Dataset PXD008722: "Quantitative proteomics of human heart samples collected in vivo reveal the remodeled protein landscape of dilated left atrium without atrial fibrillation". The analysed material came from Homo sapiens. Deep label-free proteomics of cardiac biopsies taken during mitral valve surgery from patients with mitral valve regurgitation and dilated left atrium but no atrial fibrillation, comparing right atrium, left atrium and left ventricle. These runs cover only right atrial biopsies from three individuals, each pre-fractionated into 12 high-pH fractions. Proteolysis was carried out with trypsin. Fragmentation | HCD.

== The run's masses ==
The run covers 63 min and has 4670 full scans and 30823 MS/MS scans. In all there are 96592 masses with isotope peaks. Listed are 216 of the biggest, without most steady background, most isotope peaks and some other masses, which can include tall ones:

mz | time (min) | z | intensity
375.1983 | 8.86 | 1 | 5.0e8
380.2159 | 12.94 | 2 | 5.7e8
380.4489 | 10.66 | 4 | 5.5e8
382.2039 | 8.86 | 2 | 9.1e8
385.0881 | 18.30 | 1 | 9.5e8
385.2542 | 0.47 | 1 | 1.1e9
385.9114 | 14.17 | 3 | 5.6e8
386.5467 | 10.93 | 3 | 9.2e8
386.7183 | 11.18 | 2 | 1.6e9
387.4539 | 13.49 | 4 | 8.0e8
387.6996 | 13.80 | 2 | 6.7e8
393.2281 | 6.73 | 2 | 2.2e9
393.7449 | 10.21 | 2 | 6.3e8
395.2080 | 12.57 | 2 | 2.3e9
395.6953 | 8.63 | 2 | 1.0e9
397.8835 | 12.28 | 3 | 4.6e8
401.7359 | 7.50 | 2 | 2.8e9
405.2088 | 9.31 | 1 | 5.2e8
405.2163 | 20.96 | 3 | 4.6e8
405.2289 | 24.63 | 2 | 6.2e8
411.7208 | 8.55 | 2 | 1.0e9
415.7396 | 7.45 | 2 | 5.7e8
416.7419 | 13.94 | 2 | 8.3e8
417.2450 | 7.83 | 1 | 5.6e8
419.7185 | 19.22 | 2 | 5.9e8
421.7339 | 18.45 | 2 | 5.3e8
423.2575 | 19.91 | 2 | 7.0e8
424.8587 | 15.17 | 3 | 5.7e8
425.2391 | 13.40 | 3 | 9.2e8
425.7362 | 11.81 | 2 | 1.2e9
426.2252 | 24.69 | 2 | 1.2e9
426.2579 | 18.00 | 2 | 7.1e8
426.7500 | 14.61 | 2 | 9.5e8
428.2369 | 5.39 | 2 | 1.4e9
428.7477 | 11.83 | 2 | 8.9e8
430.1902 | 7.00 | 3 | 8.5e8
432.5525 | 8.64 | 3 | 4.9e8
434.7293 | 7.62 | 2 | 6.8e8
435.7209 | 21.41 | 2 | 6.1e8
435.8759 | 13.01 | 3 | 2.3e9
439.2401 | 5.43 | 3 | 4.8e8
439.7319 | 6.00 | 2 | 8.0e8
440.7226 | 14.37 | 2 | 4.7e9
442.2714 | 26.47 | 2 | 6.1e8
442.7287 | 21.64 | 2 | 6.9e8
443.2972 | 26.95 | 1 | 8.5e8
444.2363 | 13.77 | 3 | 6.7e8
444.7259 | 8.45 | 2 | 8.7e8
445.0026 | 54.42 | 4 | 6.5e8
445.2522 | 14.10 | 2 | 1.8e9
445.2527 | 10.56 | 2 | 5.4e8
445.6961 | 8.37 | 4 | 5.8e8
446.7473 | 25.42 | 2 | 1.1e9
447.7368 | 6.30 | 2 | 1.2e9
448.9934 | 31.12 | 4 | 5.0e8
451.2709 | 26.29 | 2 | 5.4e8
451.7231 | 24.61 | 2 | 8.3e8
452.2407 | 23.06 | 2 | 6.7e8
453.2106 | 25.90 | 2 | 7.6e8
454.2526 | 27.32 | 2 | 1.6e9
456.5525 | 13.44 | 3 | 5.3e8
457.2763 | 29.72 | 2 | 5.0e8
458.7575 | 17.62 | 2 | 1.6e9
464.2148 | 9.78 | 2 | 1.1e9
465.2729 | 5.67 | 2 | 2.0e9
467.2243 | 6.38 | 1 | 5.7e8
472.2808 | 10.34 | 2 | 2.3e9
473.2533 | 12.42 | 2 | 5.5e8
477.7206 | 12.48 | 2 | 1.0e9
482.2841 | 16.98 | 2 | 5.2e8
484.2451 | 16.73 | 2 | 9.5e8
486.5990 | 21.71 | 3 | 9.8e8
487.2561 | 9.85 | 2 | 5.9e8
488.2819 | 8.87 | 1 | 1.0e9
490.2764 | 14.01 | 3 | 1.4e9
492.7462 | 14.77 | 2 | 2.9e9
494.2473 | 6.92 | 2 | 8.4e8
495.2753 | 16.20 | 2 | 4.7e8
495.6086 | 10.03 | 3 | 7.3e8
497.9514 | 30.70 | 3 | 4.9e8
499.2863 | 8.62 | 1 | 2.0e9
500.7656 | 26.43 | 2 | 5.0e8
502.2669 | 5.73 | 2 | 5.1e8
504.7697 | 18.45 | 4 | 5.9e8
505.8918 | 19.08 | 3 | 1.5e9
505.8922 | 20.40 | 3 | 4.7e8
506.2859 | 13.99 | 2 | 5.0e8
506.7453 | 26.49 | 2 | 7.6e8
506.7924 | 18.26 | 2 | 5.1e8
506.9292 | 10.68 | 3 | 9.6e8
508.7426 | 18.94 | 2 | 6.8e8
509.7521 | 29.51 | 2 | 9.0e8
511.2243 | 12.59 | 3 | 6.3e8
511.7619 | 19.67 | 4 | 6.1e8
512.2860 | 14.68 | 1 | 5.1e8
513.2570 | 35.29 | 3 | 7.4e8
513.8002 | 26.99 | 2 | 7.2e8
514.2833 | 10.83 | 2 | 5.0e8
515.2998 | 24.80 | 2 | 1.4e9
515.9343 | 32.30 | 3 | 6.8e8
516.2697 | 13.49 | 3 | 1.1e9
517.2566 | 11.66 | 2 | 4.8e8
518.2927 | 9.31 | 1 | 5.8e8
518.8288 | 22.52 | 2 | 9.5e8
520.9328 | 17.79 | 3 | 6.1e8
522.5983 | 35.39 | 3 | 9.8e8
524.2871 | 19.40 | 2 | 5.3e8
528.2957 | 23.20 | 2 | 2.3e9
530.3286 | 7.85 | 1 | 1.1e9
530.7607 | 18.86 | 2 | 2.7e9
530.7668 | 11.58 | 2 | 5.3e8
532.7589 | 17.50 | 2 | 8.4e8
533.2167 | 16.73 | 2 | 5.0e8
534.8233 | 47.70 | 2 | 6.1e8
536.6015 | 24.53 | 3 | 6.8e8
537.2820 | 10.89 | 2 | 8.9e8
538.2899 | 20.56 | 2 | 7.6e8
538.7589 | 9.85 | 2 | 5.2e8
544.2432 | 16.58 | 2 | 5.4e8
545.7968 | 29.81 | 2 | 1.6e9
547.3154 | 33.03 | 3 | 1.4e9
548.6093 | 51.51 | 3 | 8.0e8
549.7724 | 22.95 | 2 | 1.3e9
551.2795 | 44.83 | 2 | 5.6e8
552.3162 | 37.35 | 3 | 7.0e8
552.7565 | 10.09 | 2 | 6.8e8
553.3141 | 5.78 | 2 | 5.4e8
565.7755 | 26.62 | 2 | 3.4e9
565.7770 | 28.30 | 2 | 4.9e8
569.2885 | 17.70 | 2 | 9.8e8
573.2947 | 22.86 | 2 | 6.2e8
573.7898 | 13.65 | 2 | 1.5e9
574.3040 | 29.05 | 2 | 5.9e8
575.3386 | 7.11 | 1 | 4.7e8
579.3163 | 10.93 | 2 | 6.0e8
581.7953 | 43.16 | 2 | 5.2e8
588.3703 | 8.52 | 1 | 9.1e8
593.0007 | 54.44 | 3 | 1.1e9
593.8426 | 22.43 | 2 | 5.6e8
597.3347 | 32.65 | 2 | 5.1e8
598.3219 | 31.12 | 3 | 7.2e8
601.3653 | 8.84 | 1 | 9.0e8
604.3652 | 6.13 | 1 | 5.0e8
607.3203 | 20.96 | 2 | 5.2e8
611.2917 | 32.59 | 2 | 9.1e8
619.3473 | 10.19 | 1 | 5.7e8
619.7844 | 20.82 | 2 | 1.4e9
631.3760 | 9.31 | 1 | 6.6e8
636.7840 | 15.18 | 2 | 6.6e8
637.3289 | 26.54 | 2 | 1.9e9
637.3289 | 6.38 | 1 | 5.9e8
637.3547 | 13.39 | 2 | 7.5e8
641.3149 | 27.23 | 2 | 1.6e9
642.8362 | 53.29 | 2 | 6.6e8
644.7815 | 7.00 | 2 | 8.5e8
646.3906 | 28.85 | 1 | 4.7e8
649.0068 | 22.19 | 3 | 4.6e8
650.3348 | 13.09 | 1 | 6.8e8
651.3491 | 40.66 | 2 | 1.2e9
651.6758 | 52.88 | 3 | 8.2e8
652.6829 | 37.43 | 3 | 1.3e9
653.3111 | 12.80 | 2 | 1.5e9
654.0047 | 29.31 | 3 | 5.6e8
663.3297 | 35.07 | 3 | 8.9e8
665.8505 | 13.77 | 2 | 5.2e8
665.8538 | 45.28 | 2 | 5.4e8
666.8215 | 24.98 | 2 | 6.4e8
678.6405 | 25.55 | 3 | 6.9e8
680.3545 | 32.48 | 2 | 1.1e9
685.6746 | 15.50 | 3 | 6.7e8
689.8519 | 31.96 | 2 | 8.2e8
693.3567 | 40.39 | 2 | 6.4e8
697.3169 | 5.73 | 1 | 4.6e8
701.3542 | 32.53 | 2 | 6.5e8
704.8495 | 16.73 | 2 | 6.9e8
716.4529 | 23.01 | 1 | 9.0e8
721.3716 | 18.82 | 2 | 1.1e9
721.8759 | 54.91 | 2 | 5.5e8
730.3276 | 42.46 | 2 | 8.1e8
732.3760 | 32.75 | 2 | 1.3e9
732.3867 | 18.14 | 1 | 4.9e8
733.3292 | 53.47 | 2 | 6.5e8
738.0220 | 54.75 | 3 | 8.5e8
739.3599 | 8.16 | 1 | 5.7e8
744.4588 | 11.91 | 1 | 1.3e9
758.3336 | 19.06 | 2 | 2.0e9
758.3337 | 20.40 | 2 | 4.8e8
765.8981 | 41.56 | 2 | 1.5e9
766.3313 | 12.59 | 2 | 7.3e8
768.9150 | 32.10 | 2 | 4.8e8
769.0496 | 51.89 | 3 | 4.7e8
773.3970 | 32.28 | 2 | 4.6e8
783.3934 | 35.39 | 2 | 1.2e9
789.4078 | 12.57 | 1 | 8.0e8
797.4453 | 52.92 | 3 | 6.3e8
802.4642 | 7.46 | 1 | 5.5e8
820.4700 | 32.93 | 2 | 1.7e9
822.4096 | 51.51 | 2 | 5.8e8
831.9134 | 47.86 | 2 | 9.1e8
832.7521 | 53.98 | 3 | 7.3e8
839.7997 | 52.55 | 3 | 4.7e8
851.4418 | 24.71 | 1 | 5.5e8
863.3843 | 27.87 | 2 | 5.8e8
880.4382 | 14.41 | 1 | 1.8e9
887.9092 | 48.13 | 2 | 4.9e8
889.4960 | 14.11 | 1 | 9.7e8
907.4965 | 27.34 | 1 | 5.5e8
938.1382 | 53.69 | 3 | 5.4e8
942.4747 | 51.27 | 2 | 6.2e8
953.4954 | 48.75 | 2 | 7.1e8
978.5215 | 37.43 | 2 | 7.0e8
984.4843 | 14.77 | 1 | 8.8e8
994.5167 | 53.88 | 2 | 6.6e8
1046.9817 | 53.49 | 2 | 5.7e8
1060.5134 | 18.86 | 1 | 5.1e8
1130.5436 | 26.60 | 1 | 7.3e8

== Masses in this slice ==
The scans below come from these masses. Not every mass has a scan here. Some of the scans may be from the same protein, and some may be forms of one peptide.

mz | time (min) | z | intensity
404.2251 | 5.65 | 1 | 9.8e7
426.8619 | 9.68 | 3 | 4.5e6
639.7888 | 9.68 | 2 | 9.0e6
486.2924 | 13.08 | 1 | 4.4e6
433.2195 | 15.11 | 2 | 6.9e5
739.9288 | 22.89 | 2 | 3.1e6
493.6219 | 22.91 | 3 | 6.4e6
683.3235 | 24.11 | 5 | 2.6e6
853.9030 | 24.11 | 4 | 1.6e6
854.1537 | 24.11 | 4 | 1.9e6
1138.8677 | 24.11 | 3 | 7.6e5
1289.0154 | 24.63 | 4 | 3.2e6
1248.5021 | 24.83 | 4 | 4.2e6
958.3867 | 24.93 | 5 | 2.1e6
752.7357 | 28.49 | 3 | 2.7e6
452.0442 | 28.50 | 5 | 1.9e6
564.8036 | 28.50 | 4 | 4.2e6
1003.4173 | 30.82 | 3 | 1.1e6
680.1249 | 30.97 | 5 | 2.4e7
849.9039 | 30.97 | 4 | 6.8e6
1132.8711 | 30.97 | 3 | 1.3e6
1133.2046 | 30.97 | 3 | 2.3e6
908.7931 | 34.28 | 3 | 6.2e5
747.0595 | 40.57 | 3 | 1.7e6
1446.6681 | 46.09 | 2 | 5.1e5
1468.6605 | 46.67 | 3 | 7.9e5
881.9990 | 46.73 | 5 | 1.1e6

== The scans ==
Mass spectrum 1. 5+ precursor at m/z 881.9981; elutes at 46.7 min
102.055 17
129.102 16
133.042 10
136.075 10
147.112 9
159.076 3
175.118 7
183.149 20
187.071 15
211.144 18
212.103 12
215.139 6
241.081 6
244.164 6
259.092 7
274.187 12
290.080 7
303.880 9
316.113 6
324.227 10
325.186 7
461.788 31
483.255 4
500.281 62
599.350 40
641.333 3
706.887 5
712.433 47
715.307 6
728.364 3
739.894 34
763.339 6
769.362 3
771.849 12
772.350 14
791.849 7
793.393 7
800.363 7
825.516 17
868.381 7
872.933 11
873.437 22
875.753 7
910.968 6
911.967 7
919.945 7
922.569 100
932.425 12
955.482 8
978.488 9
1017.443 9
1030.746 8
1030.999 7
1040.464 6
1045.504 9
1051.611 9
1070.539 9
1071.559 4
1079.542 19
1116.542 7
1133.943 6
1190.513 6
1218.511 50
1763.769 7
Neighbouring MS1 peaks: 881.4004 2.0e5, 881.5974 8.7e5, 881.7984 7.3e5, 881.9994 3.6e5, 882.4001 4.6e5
Interpretation: VRAEGQSC(cam)ESNPNLGYPC(cam)NHVM(ox)LSC(cam)C(cam)EGEEPLIVPEVR at M+3, 0.70 or VRAEGQSC(cam)ESNPNLGYPC(cam)N(deam)HVM(ox)LSC(cam)C(cam)EGEEPLIVPEVR at M+2, 0.15
Protein: Fibulin-2 (FBLN2, P98095)
Peak assignments, assuming the first: 102.055: immonium E | 133.042: immonium C(cam) | 136.075: immonium Y | 159.076: int EG-CO | 175.118: y1 | 183.149: int PL-CO | 187.071: int EG | 211.144: int PL | 212.103: int NP | 241.081: int EE-H2O | 259.092: int EE | 274.187: y2 | 290.080: int C(cam)E | 316.113: int EGE | 324.227: int PLI | 325.186: int PNL | 461.788: y8++ | 483.255: y4-NH3 | 500.281: y4 | 599.350: y5 | 641.333: b6 | 712.433: y6 | 715.307: b13++ | 728.364: b7 | 763.339: b14-NH3++ | 771.849: b14++ | 772.350: b14++ isotope | 791.849: b15-NH3++ | 800.363: b15++ | 825.516: y7 | 922.569: y8 | 1017.443: b9 | 1051.611: y9 | 1190.513: a11 | 1218.511: b11

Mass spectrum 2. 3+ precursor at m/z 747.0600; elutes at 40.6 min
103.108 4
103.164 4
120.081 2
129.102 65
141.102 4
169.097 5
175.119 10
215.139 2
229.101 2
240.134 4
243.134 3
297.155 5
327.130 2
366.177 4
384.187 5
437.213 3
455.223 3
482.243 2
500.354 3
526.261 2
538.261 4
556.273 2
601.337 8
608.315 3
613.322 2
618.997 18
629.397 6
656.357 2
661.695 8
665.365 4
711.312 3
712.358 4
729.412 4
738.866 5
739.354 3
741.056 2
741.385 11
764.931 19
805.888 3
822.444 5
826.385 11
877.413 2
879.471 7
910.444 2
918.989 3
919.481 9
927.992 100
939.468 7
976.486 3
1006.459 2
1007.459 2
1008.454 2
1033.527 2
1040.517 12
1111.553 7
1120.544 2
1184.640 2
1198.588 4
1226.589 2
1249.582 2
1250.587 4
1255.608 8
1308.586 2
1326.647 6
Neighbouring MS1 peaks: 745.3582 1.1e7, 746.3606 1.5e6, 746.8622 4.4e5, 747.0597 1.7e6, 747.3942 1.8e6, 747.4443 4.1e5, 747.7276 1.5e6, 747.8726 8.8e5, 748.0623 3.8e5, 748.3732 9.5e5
Interpretation: C(pyrocam)IKPNDAKQPGRFDEVLIR, 0.70
Protein: Unconventional myosin-Ic (MYO1C, O00159), if the peptide is right
Peak assignments: 120.081: immonium F | 175.119: y1 | 229.101: a2 | 327.130: int PND | 455.223: int KPND | 482.243: b4 | 500.354: y4 | 526.261: int PNDAK | 601.337: y10++ | 618.997: y16+++ | 629.397: y5 | 656.357: y11-H2O++ | 661.695: y17+++ | 665.365: y11++ | 711.312: b6 | 729.412: y12++ | 741.056: parent-H2O+++ | 741.385: parent-NH3+++ | 764.931: y13++ | 805.888: b14++ | 822.444: y14++ | 879.471: y15++ | 910.444: b8 | 918.989: y16-H2O++ | 919.481: y16-NH3++ | 927.992: y16++ | 976.486: b17++ | 1184.640: y10-NH3

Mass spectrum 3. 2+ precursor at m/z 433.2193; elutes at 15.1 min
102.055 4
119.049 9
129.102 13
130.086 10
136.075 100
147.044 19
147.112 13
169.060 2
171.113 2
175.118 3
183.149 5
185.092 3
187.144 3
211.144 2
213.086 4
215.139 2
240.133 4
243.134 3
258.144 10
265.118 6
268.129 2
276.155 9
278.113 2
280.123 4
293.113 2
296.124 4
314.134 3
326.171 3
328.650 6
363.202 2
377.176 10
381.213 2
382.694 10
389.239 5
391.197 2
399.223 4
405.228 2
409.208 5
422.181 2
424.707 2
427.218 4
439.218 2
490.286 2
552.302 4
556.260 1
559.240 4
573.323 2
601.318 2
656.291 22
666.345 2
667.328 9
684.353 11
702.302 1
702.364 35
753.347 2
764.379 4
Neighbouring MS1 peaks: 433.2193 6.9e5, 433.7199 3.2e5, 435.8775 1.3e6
Interpretation: TPDLYEK, 0.99
Protein: Zinc finger ZZ-type and EF-hand domain-containing protein 1 (ZZEF1, O43149)
Peak assignments: 102.055: immonium E | 129.102: y1-H2O | 130.086: y1-NH3 | 136.075: immonium Y | 147.112: y1 | 171.113: a2 | 185.092: int PD-CO | 213.086: int PD | 258.144: y2-H2O | 265.118: int YE-CO | 276.155: y2 | 293.113: int YE | 296.124: b3-H2O | 314.134: b3 | 326.171: int PDL | 382.694: y6++ | 399.223: a4 | 409.208: b4-H2O | 424.707: parent-NH3++ | 427.218: b4 | 439.218: y3 | 552.302: y4 | 667.328: y5 | 764.379: y6

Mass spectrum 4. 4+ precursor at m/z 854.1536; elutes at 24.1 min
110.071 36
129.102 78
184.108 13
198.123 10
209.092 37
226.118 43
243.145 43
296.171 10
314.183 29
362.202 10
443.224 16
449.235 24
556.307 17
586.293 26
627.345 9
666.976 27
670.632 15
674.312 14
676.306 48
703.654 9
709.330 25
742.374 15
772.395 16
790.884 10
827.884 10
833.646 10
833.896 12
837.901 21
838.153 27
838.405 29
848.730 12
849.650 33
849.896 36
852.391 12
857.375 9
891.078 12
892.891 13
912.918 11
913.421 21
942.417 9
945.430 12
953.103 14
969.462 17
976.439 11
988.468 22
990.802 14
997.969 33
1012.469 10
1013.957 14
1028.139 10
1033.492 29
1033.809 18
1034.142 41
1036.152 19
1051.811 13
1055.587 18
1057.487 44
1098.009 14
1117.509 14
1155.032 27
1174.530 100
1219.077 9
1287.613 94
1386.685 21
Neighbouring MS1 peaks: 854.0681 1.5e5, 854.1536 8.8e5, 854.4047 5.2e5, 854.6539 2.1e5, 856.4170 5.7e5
Interpretation: NKAELADSM(ox)KNEAGIDEGHVIGESESVHSGASK at M+1, 0.99
Protein: Isoform 4 of Microtubule-associated protein 4 (MAP4, P27816-4)
Peak assignments: 110.071: immonium H | 129.102: y1-H2O | 226.118: b2-NH3 | 243.145: b2 | 296.171: b3-H2O | 314.183: b3 | 362.202: y4 | 443.224: b4 | 449.235: y5 | 556.307: b5 | 586.293: y6 | 627.345: b6 | 674.312: b12++ | 676.306: b19+++ | 709.330: b20+++ | 742.374: b7 | 772.395: y8 | 790.884: y16++ | 837.901: parent-CH4SO++++ | 838.153: parent-CH4SO++++ isotope | 838.405: parent-CH4SO++++ 2nd isotope | 849.650: parent-NH3++++ | 849.896: parent-NH3++++ isotope | 852.391: b16++ | 891.078: y26+++ | 912.918: y18++ | 913.421: y18++ isotope | 945.430: b18++ | 953.103: y28+++ | 969.462: y19++ | 976.439: b9 | 988.468: y10 | 990.802: y29+++ | 997.969: y20++ | 1013.957: b19++ | 1033.492: y21++ | 1033.809: y30+++ | 1034.142: y30+++ isotope | 1057.487: y31+++ | 1098.009: y22++ | 1117.509: y11 | 1155.032: y23++ | 1174.530: y12 | 1219.077: y24++ | 1287.613: y13 | 1386.685: y14

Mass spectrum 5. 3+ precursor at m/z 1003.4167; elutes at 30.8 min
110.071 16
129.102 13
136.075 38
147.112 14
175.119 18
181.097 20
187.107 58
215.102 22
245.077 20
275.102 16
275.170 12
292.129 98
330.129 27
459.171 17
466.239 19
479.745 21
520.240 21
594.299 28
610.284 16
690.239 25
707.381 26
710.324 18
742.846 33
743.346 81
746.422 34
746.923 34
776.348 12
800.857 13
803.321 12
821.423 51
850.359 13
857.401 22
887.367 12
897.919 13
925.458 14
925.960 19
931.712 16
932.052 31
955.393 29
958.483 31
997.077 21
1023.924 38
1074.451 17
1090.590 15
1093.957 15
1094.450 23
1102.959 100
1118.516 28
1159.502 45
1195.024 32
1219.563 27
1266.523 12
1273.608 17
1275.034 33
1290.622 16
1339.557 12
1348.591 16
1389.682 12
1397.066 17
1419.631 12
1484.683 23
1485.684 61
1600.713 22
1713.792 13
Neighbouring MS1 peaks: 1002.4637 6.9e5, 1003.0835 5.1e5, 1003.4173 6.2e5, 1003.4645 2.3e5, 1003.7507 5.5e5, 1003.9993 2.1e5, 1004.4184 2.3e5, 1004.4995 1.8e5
Interpretation: DVDEC(cam)ALGTHNC(cam)SEAETC(cam)HNIQGSFR at M+1, 0.99
Protein: Fibulin-2 (FBLN2, P98095)
Peak assignments: 110.071: immonium H | 175.119: y1 | 187.107: a2 | 215.102: b2 | 245.077: int DE | 292.129: int GSF | 330.129: b3 | 459.171: b4 | 466.239: y4 | 479.745: y8++ | 594.299: y5 | 610.284: y10++ | 690.239: b6 | 707.381: y6 | 710.324: y12++ | 803.321: b7 | 821.423: y7 | 931.712: y24+++ | 932.052: y24+++ isotope | 955.393: y16++ | 958.483: y8 | 997.077: parent-H2O+++ | 1023.924: y17++ | 1074.451: y18++ | 1093.957: y19-H2O++ | 1094.450: y19-NH3++ | 1102.959: y19++ | 1118.516: y9 | 1159.502: y20++ | 1195.024: y21++ | 1219.563: y10 | 1266.523: y22-NH3++ | 1275.034: y22++ | 1339.557: y23++ | 1348.591: y11 | 1397.066: y24++ | 1419.631: y12

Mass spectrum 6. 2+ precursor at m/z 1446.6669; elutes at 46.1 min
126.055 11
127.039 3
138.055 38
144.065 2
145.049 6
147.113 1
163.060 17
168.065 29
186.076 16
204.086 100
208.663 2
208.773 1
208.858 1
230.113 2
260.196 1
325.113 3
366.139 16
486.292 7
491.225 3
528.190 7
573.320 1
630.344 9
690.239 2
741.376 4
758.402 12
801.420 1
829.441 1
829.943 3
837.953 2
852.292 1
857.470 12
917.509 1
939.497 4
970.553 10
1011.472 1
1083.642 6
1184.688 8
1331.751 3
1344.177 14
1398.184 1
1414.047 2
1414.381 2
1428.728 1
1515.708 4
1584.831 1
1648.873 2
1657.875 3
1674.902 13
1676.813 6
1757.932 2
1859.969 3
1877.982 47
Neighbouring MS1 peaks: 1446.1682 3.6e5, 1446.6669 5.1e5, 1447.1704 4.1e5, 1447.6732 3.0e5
Interpretation: TQN(HexNAc2Hex5)FTLLVQGSPELK at M+1, 0.90
Protein: Basal cell adhesion molecule (BCAM, P50895)
Peak assignments: 138.055: HexNAc fragment oxonium | 144.065: HexNAc fragment oxonium | 147.113: y1 | 168.065: HexNAc-2H2O oxonium | 186.076: HexNAc-H2O oxonium | 204.086: HexNAc oxonium | 230.113: b2 | 260.196: y2 | 366.139: HexHexNAc oxonium | 486.292: y4 | 491.225: b4 | 528.190: Hex2HexNAc oxonium | 573.320: y5 | 630.344: y6 | 741.376: y7-NH3 | 758.402: y7 | 801.420: b7-NH3 | 837.953: Y0++ | 857.470: y8 | 917.509: b8 | 939.497: Y1++ | 970.553: y9 | 1083.642: y10 | 1184.688: y11 | 1331.751: y12 | 1674.902: Y0 | 1877.982: Y1

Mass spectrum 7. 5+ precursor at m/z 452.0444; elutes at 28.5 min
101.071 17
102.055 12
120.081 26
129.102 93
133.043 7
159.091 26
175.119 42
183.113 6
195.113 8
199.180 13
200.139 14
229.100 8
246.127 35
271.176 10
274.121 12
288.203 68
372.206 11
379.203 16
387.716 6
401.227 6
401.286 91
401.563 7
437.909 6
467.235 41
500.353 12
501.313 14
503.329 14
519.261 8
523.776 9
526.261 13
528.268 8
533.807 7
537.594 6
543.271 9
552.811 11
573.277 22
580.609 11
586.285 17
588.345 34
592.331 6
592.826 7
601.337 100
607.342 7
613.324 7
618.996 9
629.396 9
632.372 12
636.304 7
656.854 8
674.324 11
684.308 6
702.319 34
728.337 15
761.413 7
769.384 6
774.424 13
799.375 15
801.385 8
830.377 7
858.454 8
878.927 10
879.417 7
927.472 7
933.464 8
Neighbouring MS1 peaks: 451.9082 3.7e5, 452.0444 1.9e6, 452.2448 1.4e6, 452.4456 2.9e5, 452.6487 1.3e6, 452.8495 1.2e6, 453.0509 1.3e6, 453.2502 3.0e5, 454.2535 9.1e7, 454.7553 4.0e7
Interpretation: C(cam)IKPNDAKQPGRFDEVLIR, 0.99
Protein: Unconventional myosin-Ic (MYO1C, O00159)
Peak assignments: 101.071: immonium Q | 102.055: immonium E | 120.081: immonium F | 133.043: a1 | 175.119: y1 | 200.139: int AK | 246.127: a2 | 271.176: y2-NH3 | 274.121: b2 | 288.203: y2 | 401.227: y10+++ | 401.286: y3 | 401.563: y10+++ isotope | 500.353: y4 | 519.261: b9-H2O++ | 526.261: int PNDAK | 528.268: b9++ | 543.271: b14+++ | 552.811: y9++ | 573.277: int PGRFD | 586.285: b15+++ | 592.331: y10-H2O++ | 592.826: y10-NH3++ | 601.337: y10++ | 618.996: y16+++ | 629.396: y5 | 656.854: y11-NH3++ | 702.319: int PGRFDE | 728.337: b6 | 799.375: b7 | 878.927: b15++ | 927.472: b8

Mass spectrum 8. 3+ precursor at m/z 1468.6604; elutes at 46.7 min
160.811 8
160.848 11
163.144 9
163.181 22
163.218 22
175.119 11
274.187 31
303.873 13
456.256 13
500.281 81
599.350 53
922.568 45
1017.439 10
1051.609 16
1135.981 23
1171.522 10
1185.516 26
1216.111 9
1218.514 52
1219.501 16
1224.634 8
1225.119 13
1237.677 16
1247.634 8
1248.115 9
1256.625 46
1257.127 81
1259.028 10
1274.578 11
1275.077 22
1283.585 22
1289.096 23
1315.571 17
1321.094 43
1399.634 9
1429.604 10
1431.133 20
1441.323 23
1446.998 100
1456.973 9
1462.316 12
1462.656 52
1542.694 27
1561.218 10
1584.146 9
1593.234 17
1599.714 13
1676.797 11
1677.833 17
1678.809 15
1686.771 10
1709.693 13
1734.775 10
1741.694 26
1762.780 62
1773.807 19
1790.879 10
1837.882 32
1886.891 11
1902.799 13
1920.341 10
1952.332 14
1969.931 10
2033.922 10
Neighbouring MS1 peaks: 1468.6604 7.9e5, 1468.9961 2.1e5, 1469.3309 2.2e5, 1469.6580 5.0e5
Interpretation: VRAEGQSC(cam)ESNPNLGYPC(cam)NHVM(ox)LSC(cam)C(cam)EGEEPLIVPEVR at M+1, 0.99
Protein: Fibulin-2 (FBLN2, P98095)
Peak assignments: 175.119: y1 | 274.187: y2 | 456.256: b4 | 500.281: y4 | 599.350: y5 | 922.568: y8 | 1017.439: b9 | 1051.609: y9 | 1135.981: b20++ | 1185.516: b21++ | 1218.514: b11 | 1237.677: y11 | 1259.028: b22++ | 1289.096: y22-CH4SO++ | 1315.571: b12 | 1321.094: y22++ | 1429.604: b13 | 1431.133: y24++ | 1462.316: parent-H2O+++ | 1462.656: parent-NH3+++ | 1542.694: b14 | 1561.218: y27-CH4SO++ | 1593.234: y27++ | 1599.714: b15 | 1686.771: y14 | 1734.775: a16 | 1762.780: b16 | 1773.807: y15 | 1886.891: y16 | 1902.799: b33++ | 1952.332: b34++ | 1969.931: y17-CH4SO | 2033.922: y17

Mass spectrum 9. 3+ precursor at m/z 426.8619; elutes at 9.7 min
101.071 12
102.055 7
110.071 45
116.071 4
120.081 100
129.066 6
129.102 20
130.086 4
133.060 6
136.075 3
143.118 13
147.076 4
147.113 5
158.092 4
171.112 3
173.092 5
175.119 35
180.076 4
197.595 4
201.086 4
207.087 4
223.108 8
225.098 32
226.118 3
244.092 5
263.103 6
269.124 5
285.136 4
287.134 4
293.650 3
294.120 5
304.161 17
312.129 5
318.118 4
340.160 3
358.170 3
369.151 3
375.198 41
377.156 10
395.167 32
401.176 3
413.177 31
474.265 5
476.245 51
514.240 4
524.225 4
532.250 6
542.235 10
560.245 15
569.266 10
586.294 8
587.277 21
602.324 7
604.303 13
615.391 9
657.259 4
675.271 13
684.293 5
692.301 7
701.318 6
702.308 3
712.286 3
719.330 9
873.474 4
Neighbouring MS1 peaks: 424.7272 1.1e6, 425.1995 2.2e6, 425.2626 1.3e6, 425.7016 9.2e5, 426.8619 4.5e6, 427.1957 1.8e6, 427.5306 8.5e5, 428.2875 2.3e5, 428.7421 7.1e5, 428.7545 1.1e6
Interpretation: HSSTFDQTAER, 0.99
Protein: TSC22 domain family protein 2 (TSC22D2, O75157)
Peak assignments: 101.071: immonium Q | 102.055: immonium E | 110.071: immonium H | 120.081: immonium F | 158.092: y1-NH3 | 173.092: int TA | 175.119: y1 | 201.086: int AE | 207.087: b2-H2O | 225.098: b2 | 244.092: int DQ | 263.103: int FD | 287.134: y2-NH3 | 293.650: y5-H2O++ | 294.120: b3-H2O | 304.161: y2 | 312.129: b3 | 358.170: y3-NH3 | 375.198: y3 | 395.167: b4-H2O | 413.177: b4 | 476.245: y4 | 532.250: a5 | 542.235: b5-H2O | 560.245: b5 | 586.294: y5-H2O | 587.277: y5-NH3 | 604.303: y5 | 657.259: b6-H2O | 675.271: b6 | 701.318: y6-H2O | 702.308: y6-NH3 | 719.330: y6

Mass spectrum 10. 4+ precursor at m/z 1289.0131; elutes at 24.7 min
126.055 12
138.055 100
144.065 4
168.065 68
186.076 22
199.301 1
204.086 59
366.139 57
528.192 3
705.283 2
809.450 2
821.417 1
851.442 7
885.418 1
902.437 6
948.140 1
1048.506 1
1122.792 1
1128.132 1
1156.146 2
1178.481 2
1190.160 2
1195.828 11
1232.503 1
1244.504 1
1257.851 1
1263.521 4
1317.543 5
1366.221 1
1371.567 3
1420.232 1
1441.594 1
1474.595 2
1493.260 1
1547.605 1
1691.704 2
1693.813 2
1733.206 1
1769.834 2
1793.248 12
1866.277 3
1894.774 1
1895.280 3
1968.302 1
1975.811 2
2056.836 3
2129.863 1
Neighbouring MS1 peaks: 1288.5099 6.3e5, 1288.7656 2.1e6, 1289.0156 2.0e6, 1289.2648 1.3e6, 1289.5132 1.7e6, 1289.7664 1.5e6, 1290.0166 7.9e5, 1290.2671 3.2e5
Interpretation: no peptide assigned

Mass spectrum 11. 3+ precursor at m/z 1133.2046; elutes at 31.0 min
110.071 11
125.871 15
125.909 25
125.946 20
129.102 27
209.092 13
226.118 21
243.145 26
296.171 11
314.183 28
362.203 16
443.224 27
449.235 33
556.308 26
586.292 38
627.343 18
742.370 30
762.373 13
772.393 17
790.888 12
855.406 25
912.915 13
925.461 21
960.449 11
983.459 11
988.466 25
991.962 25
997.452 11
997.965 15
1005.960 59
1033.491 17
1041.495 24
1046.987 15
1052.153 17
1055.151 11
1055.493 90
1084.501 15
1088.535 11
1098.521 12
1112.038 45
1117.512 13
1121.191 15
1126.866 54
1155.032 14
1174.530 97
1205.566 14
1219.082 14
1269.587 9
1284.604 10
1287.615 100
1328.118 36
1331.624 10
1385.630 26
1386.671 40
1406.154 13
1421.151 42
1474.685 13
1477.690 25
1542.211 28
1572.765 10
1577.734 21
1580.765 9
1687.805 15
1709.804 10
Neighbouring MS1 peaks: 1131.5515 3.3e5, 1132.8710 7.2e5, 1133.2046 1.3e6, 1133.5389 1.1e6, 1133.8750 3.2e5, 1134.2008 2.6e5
Interpretation: NKAELADSMKNEAGIDEGHVIGESESVHSGASK at M+1, 0.99
Protein: Isoform 4 of Microtubule-associated protein 4 (MAP4, P27816-4)
Peak assignments: 110.071: immonium H | 129.102: y1-H2O | 226.118: b2-NH3 | 243.145: b2 | 296.171: b3-H2O | 314.183: b3 | 362.203: y4 | 443.224: b4 | 449.235: y5 | 556.308: b5 | 586.292: y6 | 627.343: b6 | 742.370: b7 | 762.373: y15++ | 772.393: y8 | 790.888: y16++ | 855.406: y17++ | 912.915: y18++ | 960.449: b9 | 988.466: y10 | 997.452: b19-NH3++ | 997.965: y20++ | 1005.960: b19++ | 1033.491: y21++ | 1046.987: b20-NH3++ | 1052.153: y31+++ | 1055.493: b20++ | 1088.535: b10 | 1112.038: b21++ | 1117.512: y11 | 1126.866: parent-H2O+++ | 1155.032: y23++ | 1174.530: y12 | 1219.082: y24++ | 1284.604: y25++ | 1287.615: y13 | 1328.118: y26++ | 1331.624: b12 | 1385.630: y27++ | 1386.671: y14 | 1406.154: b27++ | 1421.151: y28++ | 1474.685: b28++ | 1477.690: y29++ | 1542.211: y30++ | 1572.765: b15 | 1577.734: y31++ | 1580.765: y16 | 1687.805: b16 | 1709.804: y17

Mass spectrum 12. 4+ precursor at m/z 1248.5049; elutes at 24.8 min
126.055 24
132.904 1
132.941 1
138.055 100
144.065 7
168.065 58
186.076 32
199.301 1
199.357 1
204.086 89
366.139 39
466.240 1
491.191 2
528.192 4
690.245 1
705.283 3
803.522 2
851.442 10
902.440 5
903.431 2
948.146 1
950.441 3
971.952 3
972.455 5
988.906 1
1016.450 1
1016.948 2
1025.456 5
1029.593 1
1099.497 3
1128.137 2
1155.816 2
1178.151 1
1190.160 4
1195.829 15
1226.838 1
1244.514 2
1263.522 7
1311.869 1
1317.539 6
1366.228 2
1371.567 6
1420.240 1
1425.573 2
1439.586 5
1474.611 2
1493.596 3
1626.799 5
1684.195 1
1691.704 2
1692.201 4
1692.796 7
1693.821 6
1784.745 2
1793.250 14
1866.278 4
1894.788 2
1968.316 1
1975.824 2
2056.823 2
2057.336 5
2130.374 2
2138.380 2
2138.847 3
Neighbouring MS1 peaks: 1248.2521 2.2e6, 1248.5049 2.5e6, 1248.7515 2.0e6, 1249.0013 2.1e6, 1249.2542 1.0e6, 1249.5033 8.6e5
Interpretation: no reliable match

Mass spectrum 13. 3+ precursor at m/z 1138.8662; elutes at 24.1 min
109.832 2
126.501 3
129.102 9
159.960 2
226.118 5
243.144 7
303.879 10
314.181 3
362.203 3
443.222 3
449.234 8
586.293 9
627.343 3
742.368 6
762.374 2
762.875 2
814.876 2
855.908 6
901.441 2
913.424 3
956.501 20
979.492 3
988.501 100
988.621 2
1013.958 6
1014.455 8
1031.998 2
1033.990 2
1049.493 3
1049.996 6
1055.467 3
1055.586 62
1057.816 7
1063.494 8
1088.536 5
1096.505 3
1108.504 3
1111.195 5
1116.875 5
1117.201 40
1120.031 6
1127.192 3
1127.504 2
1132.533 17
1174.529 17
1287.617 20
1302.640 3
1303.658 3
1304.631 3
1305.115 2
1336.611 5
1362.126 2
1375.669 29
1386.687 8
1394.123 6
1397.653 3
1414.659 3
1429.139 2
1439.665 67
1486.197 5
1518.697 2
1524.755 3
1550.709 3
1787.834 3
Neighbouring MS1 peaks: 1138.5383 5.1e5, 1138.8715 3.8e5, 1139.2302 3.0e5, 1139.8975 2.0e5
Interpretation: NKAELADSM(ox)KN(deam)EAGIDEGHVIGESESVHSGASK at M+1, 0.65 or NKAELADSM(ox)KNEAGIDEGHVIGESESVHSGASK at M+2, 0.25
Protein: Isoform 4 of Microtubule-associated protein 4 (MAP4, P27816-4)
Peak assignments, assuming the first: 129.102: y1-H2O | 226.118: b2-NH3 | 243.144: b2 | 314.181: b3 | 362.203: y4 | 443.222: b4 | 449.234: y5 | 586.293: y6 | 627.343: b6 | 742.368: b7 | 762.374: y15++ | 762.875: y15++ isotope | 901.441: y9 | 1014.455: b19++ | 1055.467: b20-NH3++ | 1057.816: y31+++ | 1117.201: parent-CH4SO+++ | 1132.533: parent-H2O+++ | 1174.529: y12 | 1287.617: y13 | 1336.611: y26++ | 1362.126: y27-CH4SO++ | 1386.687: y14 | 1394.123: y27++ | 1414.659: b27++ | 1486.197: y29++ | 1518.697: y30-CH4SO++ | 1550.709: y30++

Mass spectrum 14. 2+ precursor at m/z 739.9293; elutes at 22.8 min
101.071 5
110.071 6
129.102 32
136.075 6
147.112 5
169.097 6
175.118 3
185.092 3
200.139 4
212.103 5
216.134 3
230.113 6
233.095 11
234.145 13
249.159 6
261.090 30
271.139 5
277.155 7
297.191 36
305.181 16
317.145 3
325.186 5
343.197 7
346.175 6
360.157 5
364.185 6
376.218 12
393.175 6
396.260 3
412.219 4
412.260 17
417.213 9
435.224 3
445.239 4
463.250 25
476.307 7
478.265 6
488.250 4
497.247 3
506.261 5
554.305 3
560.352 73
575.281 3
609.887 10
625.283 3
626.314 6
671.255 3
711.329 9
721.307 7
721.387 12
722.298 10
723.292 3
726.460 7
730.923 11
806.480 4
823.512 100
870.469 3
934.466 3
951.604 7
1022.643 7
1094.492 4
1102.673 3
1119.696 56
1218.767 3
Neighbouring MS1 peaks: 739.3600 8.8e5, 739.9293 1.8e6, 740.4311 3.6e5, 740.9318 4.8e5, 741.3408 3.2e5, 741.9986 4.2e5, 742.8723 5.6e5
Interpretation: EMVPAKPPKGLVGR, 0.99
Protein: 2-hydroxyacyl-CoA lyase 2 (ILVBL, A1L0T0)
Peak assignments: 169.097: int PA | 175.118: y1 | 200.139: int AK | 233.095: a2 | 261.090: b2 | 297.191: int PAK | 360.157: b3 | 396.260: int VPAK | 412.260: y8++ | 417.213: b8-NH3++ | 476.307: y9++ | 560.352: y11++ | 609.887: y12++ | 726.460: y7 | 730.923: parent-H2O++ | 806.480: y8-NH3 | 823.512: y8 | 951.604: y9 | 1022.643: y10 | 1102.673: y11-NH3 | 1119.696: y11 | 1218.767: y12

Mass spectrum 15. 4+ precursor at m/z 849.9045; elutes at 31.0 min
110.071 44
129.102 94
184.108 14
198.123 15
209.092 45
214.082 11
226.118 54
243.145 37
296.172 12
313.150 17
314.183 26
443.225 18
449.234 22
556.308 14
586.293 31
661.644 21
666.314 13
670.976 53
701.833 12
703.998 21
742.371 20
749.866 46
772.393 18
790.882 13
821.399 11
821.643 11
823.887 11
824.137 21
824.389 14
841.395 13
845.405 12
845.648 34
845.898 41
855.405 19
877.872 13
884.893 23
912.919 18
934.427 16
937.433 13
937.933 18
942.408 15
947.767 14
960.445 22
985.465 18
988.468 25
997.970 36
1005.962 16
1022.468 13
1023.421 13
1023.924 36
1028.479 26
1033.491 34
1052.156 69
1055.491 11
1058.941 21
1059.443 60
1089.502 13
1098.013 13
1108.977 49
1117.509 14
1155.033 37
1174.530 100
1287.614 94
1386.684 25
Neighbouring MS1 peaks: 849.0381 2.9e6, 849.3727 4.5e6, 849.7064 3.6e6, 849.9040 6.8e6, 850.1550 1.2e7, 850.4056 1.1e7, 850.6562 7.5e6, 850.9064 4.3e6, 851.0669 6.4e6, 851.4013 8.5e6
Interpretation: NKAELADSMKNEAGIDEGHVIGESESVHSGASK, 0.99
Protein: Isoform 4 of Microtubule-associated protein 4 (MAP4, P27816-4)
Peak assignments: 110.071: immonium H | 129.102: y1-H2O | 226.118: b2-NH3 | 243.145: b2 | 296.172: b3-H2O | 314.183: b3 | 443.225: b4 | 449.234: y5 | 556.308: b5 | 586.293: y6 | 666.314: b12++ | 670.976: b19+++ | 701.833: b13++ | 703.998: b20+++ | 742.371: b7 | 772.393: y8 | 790.882: y16++ | 845.405: parent-H2O++++ | 845.648: parent-NH3++++ | 845.898: parent-NH3++++ isotope | 855.405: y17++ | 912.919: y18++ | 937.433: b18++ | 937.933: b18++ isotope | 947.767: y28+++ | 960.445: b9 | 985.465: y29+++ | 988.468: y10 | 997.970: y20++ | 1005.962: b19++ | 1028.479: y30+++ | 1033.491: y21++ | 1052.156: y31+++ | 1055.491: b20++ | 1089.502: y22-NH3++ | 1098.013: y22++ | 1117.509: y11 | 1155.033: y23++ | 1174.530: y12 | 1287.614: y13 | 1386.684: y14

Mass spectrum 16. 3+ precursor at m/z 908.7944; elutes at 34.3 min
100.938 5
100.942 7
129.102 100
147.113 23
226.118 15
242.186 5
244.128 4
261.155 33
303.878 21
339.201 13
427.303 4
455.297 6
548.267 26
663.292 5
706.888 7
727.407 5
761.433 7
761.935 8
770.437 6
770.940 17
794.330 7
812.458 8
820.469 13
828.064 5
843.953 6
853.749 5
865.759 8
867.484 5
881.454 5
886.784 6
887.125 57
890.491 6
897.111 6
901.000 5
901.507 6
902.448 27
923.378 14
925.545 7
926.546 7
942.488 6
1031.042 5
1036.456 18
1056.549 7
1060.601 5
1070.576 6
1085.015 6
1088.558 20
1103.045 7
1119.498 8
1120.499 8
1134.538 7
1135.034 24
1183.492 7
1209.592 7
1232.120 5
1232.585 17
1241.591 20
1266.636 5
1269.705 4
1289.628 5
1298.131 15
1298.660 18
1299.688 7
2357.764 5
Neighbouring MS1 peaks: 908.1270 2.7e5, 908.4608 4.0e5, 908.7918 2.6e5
Interpretation: no confident match

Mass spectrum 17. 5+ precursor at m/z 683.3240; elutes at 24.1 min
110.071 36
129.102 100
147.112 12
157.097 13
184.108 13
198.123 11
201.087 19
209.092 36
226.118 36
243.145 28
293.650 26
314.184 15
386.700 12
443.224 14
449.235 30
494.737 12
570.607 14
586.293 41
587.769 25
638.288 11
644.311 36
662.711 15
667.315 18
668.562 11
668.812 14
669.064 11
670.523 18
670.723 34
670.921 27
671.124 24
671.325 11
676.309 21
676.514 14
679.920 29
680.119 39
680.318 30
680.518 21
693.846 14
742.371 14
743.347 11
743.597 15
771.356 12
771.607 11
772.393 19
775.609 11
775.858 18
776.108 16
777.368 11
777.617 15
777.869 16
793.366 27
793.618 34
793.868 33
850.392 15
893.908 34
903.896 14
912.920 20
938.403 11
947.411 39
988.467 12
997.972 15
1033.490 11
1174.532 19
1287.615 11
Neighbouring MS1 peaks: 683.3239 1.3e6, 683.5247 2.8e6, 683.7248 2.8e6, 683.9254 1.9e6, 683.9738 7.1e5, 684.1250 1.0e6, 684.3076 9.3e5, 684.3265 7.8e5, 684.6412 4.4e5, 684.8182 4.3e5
Against scan 15, the neutral mass is about 15.99 Da heavier. Shared peaks include scan 15's y6, y8, y10, y12, y13, y18++, y20++ and y21++. Moved by the same mass, divided by the ion's charge: scan 15's b19+++ to 676.309.
Interpretation: NKAELADSM(ox)KNEAGIDEGHVIGESESVHSGASK, 0.99
Protein: Isoform 4 of Microtubule-associated protein 4 (MAP4, P27816-4)
Peak assignments: 110.071: immonium H | 129.102: y1-H2O | 147.112: y1 | 226.118: b2-NH3 | 243.145: b2 | 293.650: y6++ | 314.184: b3 | 386.700: y8++ | 443.224: b4 | 449.235: y5 | 494.737: y10++ | 570.607: y17+++ | 586.293: y6 | 587.769: y12++ | 644.311: y13++ | 670.523: parent-CH4SO^5 | 670.723: parent-CH4SO^5 isotope | 670.921: parent-CH4SO^5 2nd isotope | 671.124: parent-CH4SO^5 3rd isotope | 676.309: b19+++ | 679.920: parent-NH3^5 | 680.119: parent-NH3^5 isotope | 680.318: parent-NH3^5 2nd isotope | 680.518: parent-NH3^5 3rd isotope | 693.846: y14++ | 742.371: b7 | 772.393: y8 | 912.920: y18++ | 988.467: y10 | 997.972: y20++ | 1033.490: y21++ | 1174.532: y12 | 1287.615: y13

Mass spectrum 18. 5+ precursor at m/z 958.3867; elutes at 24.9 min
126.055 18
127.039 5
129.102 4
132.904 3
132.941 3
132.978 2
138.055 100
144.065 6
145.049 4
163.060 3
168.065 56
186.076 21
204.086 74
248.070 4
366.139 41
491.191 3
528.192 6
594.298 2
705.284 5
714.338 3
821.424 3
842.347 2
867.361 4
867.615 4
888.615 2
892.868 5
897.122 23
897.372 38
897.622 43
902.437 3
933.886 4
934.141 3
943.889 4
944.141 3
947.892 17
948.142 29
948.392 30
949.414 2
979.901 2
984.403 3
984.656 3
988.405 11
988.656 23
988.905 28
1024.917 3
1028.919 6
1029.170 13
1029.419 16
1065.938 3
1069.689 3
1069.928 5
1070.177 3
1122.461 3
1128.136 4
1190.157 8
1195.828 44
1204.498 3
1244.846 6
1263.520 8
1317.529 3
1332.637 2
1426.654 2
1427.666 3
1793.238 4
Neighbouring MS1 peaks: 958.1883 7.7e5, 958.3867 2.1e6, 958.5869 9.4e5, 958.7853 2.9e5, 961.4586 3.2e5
Interpretation: unidentified

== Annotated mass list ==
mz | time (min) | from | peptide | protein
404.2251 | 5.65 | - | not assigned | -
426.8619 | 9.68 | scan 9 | HSSTFDQTAER | TSC22D2
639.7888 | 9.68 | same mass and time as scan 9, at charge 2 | HSSTFDQTAER | TSC22D2
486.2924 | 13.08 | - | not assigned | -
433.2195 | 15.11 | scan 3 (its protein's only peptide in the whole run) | TPDLYEK | ZZEF1 (rests on one peptide)
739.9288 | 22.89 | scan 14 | EMVPAKPPKGLVGR | ILVBL
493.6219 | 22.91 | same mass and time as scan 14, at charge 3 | EMVPAKPPKGLVGR | ILVBL
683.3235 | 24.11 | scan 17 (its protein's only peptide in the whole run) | NKAELADSM(ox)KNEAGIDEGHVIGESESVHSGASK | MAP4 (rests on one peptide)
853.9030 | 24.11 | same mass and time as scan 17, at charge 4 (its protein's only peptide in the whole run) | NKAELADSM(ox)KNEAGIDEGHVIGESESVHSGASK | MAP4 (rests on one peptide)
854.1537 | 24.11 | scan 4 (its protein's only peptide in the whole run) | NKAELADSM(ox)KNEAGIDEGHVIGESESVHSGASK at M+1 | MAP4 (rests on one peptide)
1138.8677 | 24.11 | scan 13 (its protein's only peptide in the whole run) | NKAELADSM(ox)KN(deam)EAGIDEGHVIGESESVHSGASK at M+1 (uncertain) | MAP4 (rests on one peptide)
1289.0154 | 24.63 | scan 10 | not assigned | -
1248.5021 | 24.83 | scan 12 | not assigned | -
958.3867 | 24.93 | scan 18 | not assigned | -
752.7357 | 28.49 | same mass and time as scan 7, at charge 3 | C(cam)IKPNDAKQPGRFDEVLIR | MYO1C
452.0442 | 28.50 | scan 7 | C(cam)IKPNDAKQPGRFDEVLIR | MYO1C
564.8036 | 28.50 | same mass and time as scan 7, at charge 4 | C(cam)IKPNDAKQPGRFDEVLIR | MYO1C
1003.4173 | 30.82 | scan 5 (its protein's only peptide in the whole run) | DVDEC(cam)ALGTHNC(cam)SEAETC(cam)HNIQGSFR at M+1 | FBLN2 (rests on one peptide)
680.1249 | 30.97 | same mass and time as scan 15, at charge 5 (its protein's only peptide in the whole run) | NKAELADSMKNEAGIDEGHVIGESESVHSGASK | MAP4 (rests on one peptide)
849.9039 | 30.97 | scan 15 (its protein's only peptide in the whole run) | NKAELADSMKNEAGIDEGHVIGESESVHSGASK | MAP4 (rests on one peptide)
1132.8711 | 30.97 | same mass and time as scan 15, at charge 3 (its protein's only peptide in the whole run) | NKAELADSMKNEAGIDEGHVIGESESVHSGASK | MAP4 (rests on one peptide)
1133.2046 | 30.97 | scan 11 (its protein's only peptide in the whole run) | NKAELADSMKNEAGIDEGHVIGESESVHSGASK at M+1 | MAP4 (rests on one peptide)
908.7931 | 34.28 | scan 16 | not assigned | -
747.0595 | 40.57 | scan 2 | C(pyrocam)IKPNDAKQPGRFDEVLIR (uncertain) | MYO1C, if the peptide is right
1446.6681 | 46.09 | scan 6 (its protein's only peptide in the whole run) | TQN(HexNAc2Hex5)FTLLVQGSPELK at M+1 | BCAM (rests on one peptide)
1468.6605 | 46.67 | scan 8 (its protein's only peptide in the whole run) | VRAEGQSC(cam)ESNPNLGYPC(cam)NHVM(ox)LSC(cam)C(cam)EGEEPLIVPEVR at M+1 | FBLN2 (rests on one peptide)
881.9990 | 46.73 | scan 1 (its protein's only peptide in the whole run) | VRAEGQSC(cam)ESNPNLGYPC(cam)NHVM(ox)LSC(cam)C(cam)EGEEPLIVPEVR at M+3 (uncertain) | FBLN2 (rests on one peptide)

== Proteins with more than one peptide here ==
- Scans 1, 5 and 8: 2 peptides of Fibulin-2 (FBLN2, P98095). These scans cover residues 528-565 and 1025-1050 of its 1184 residues.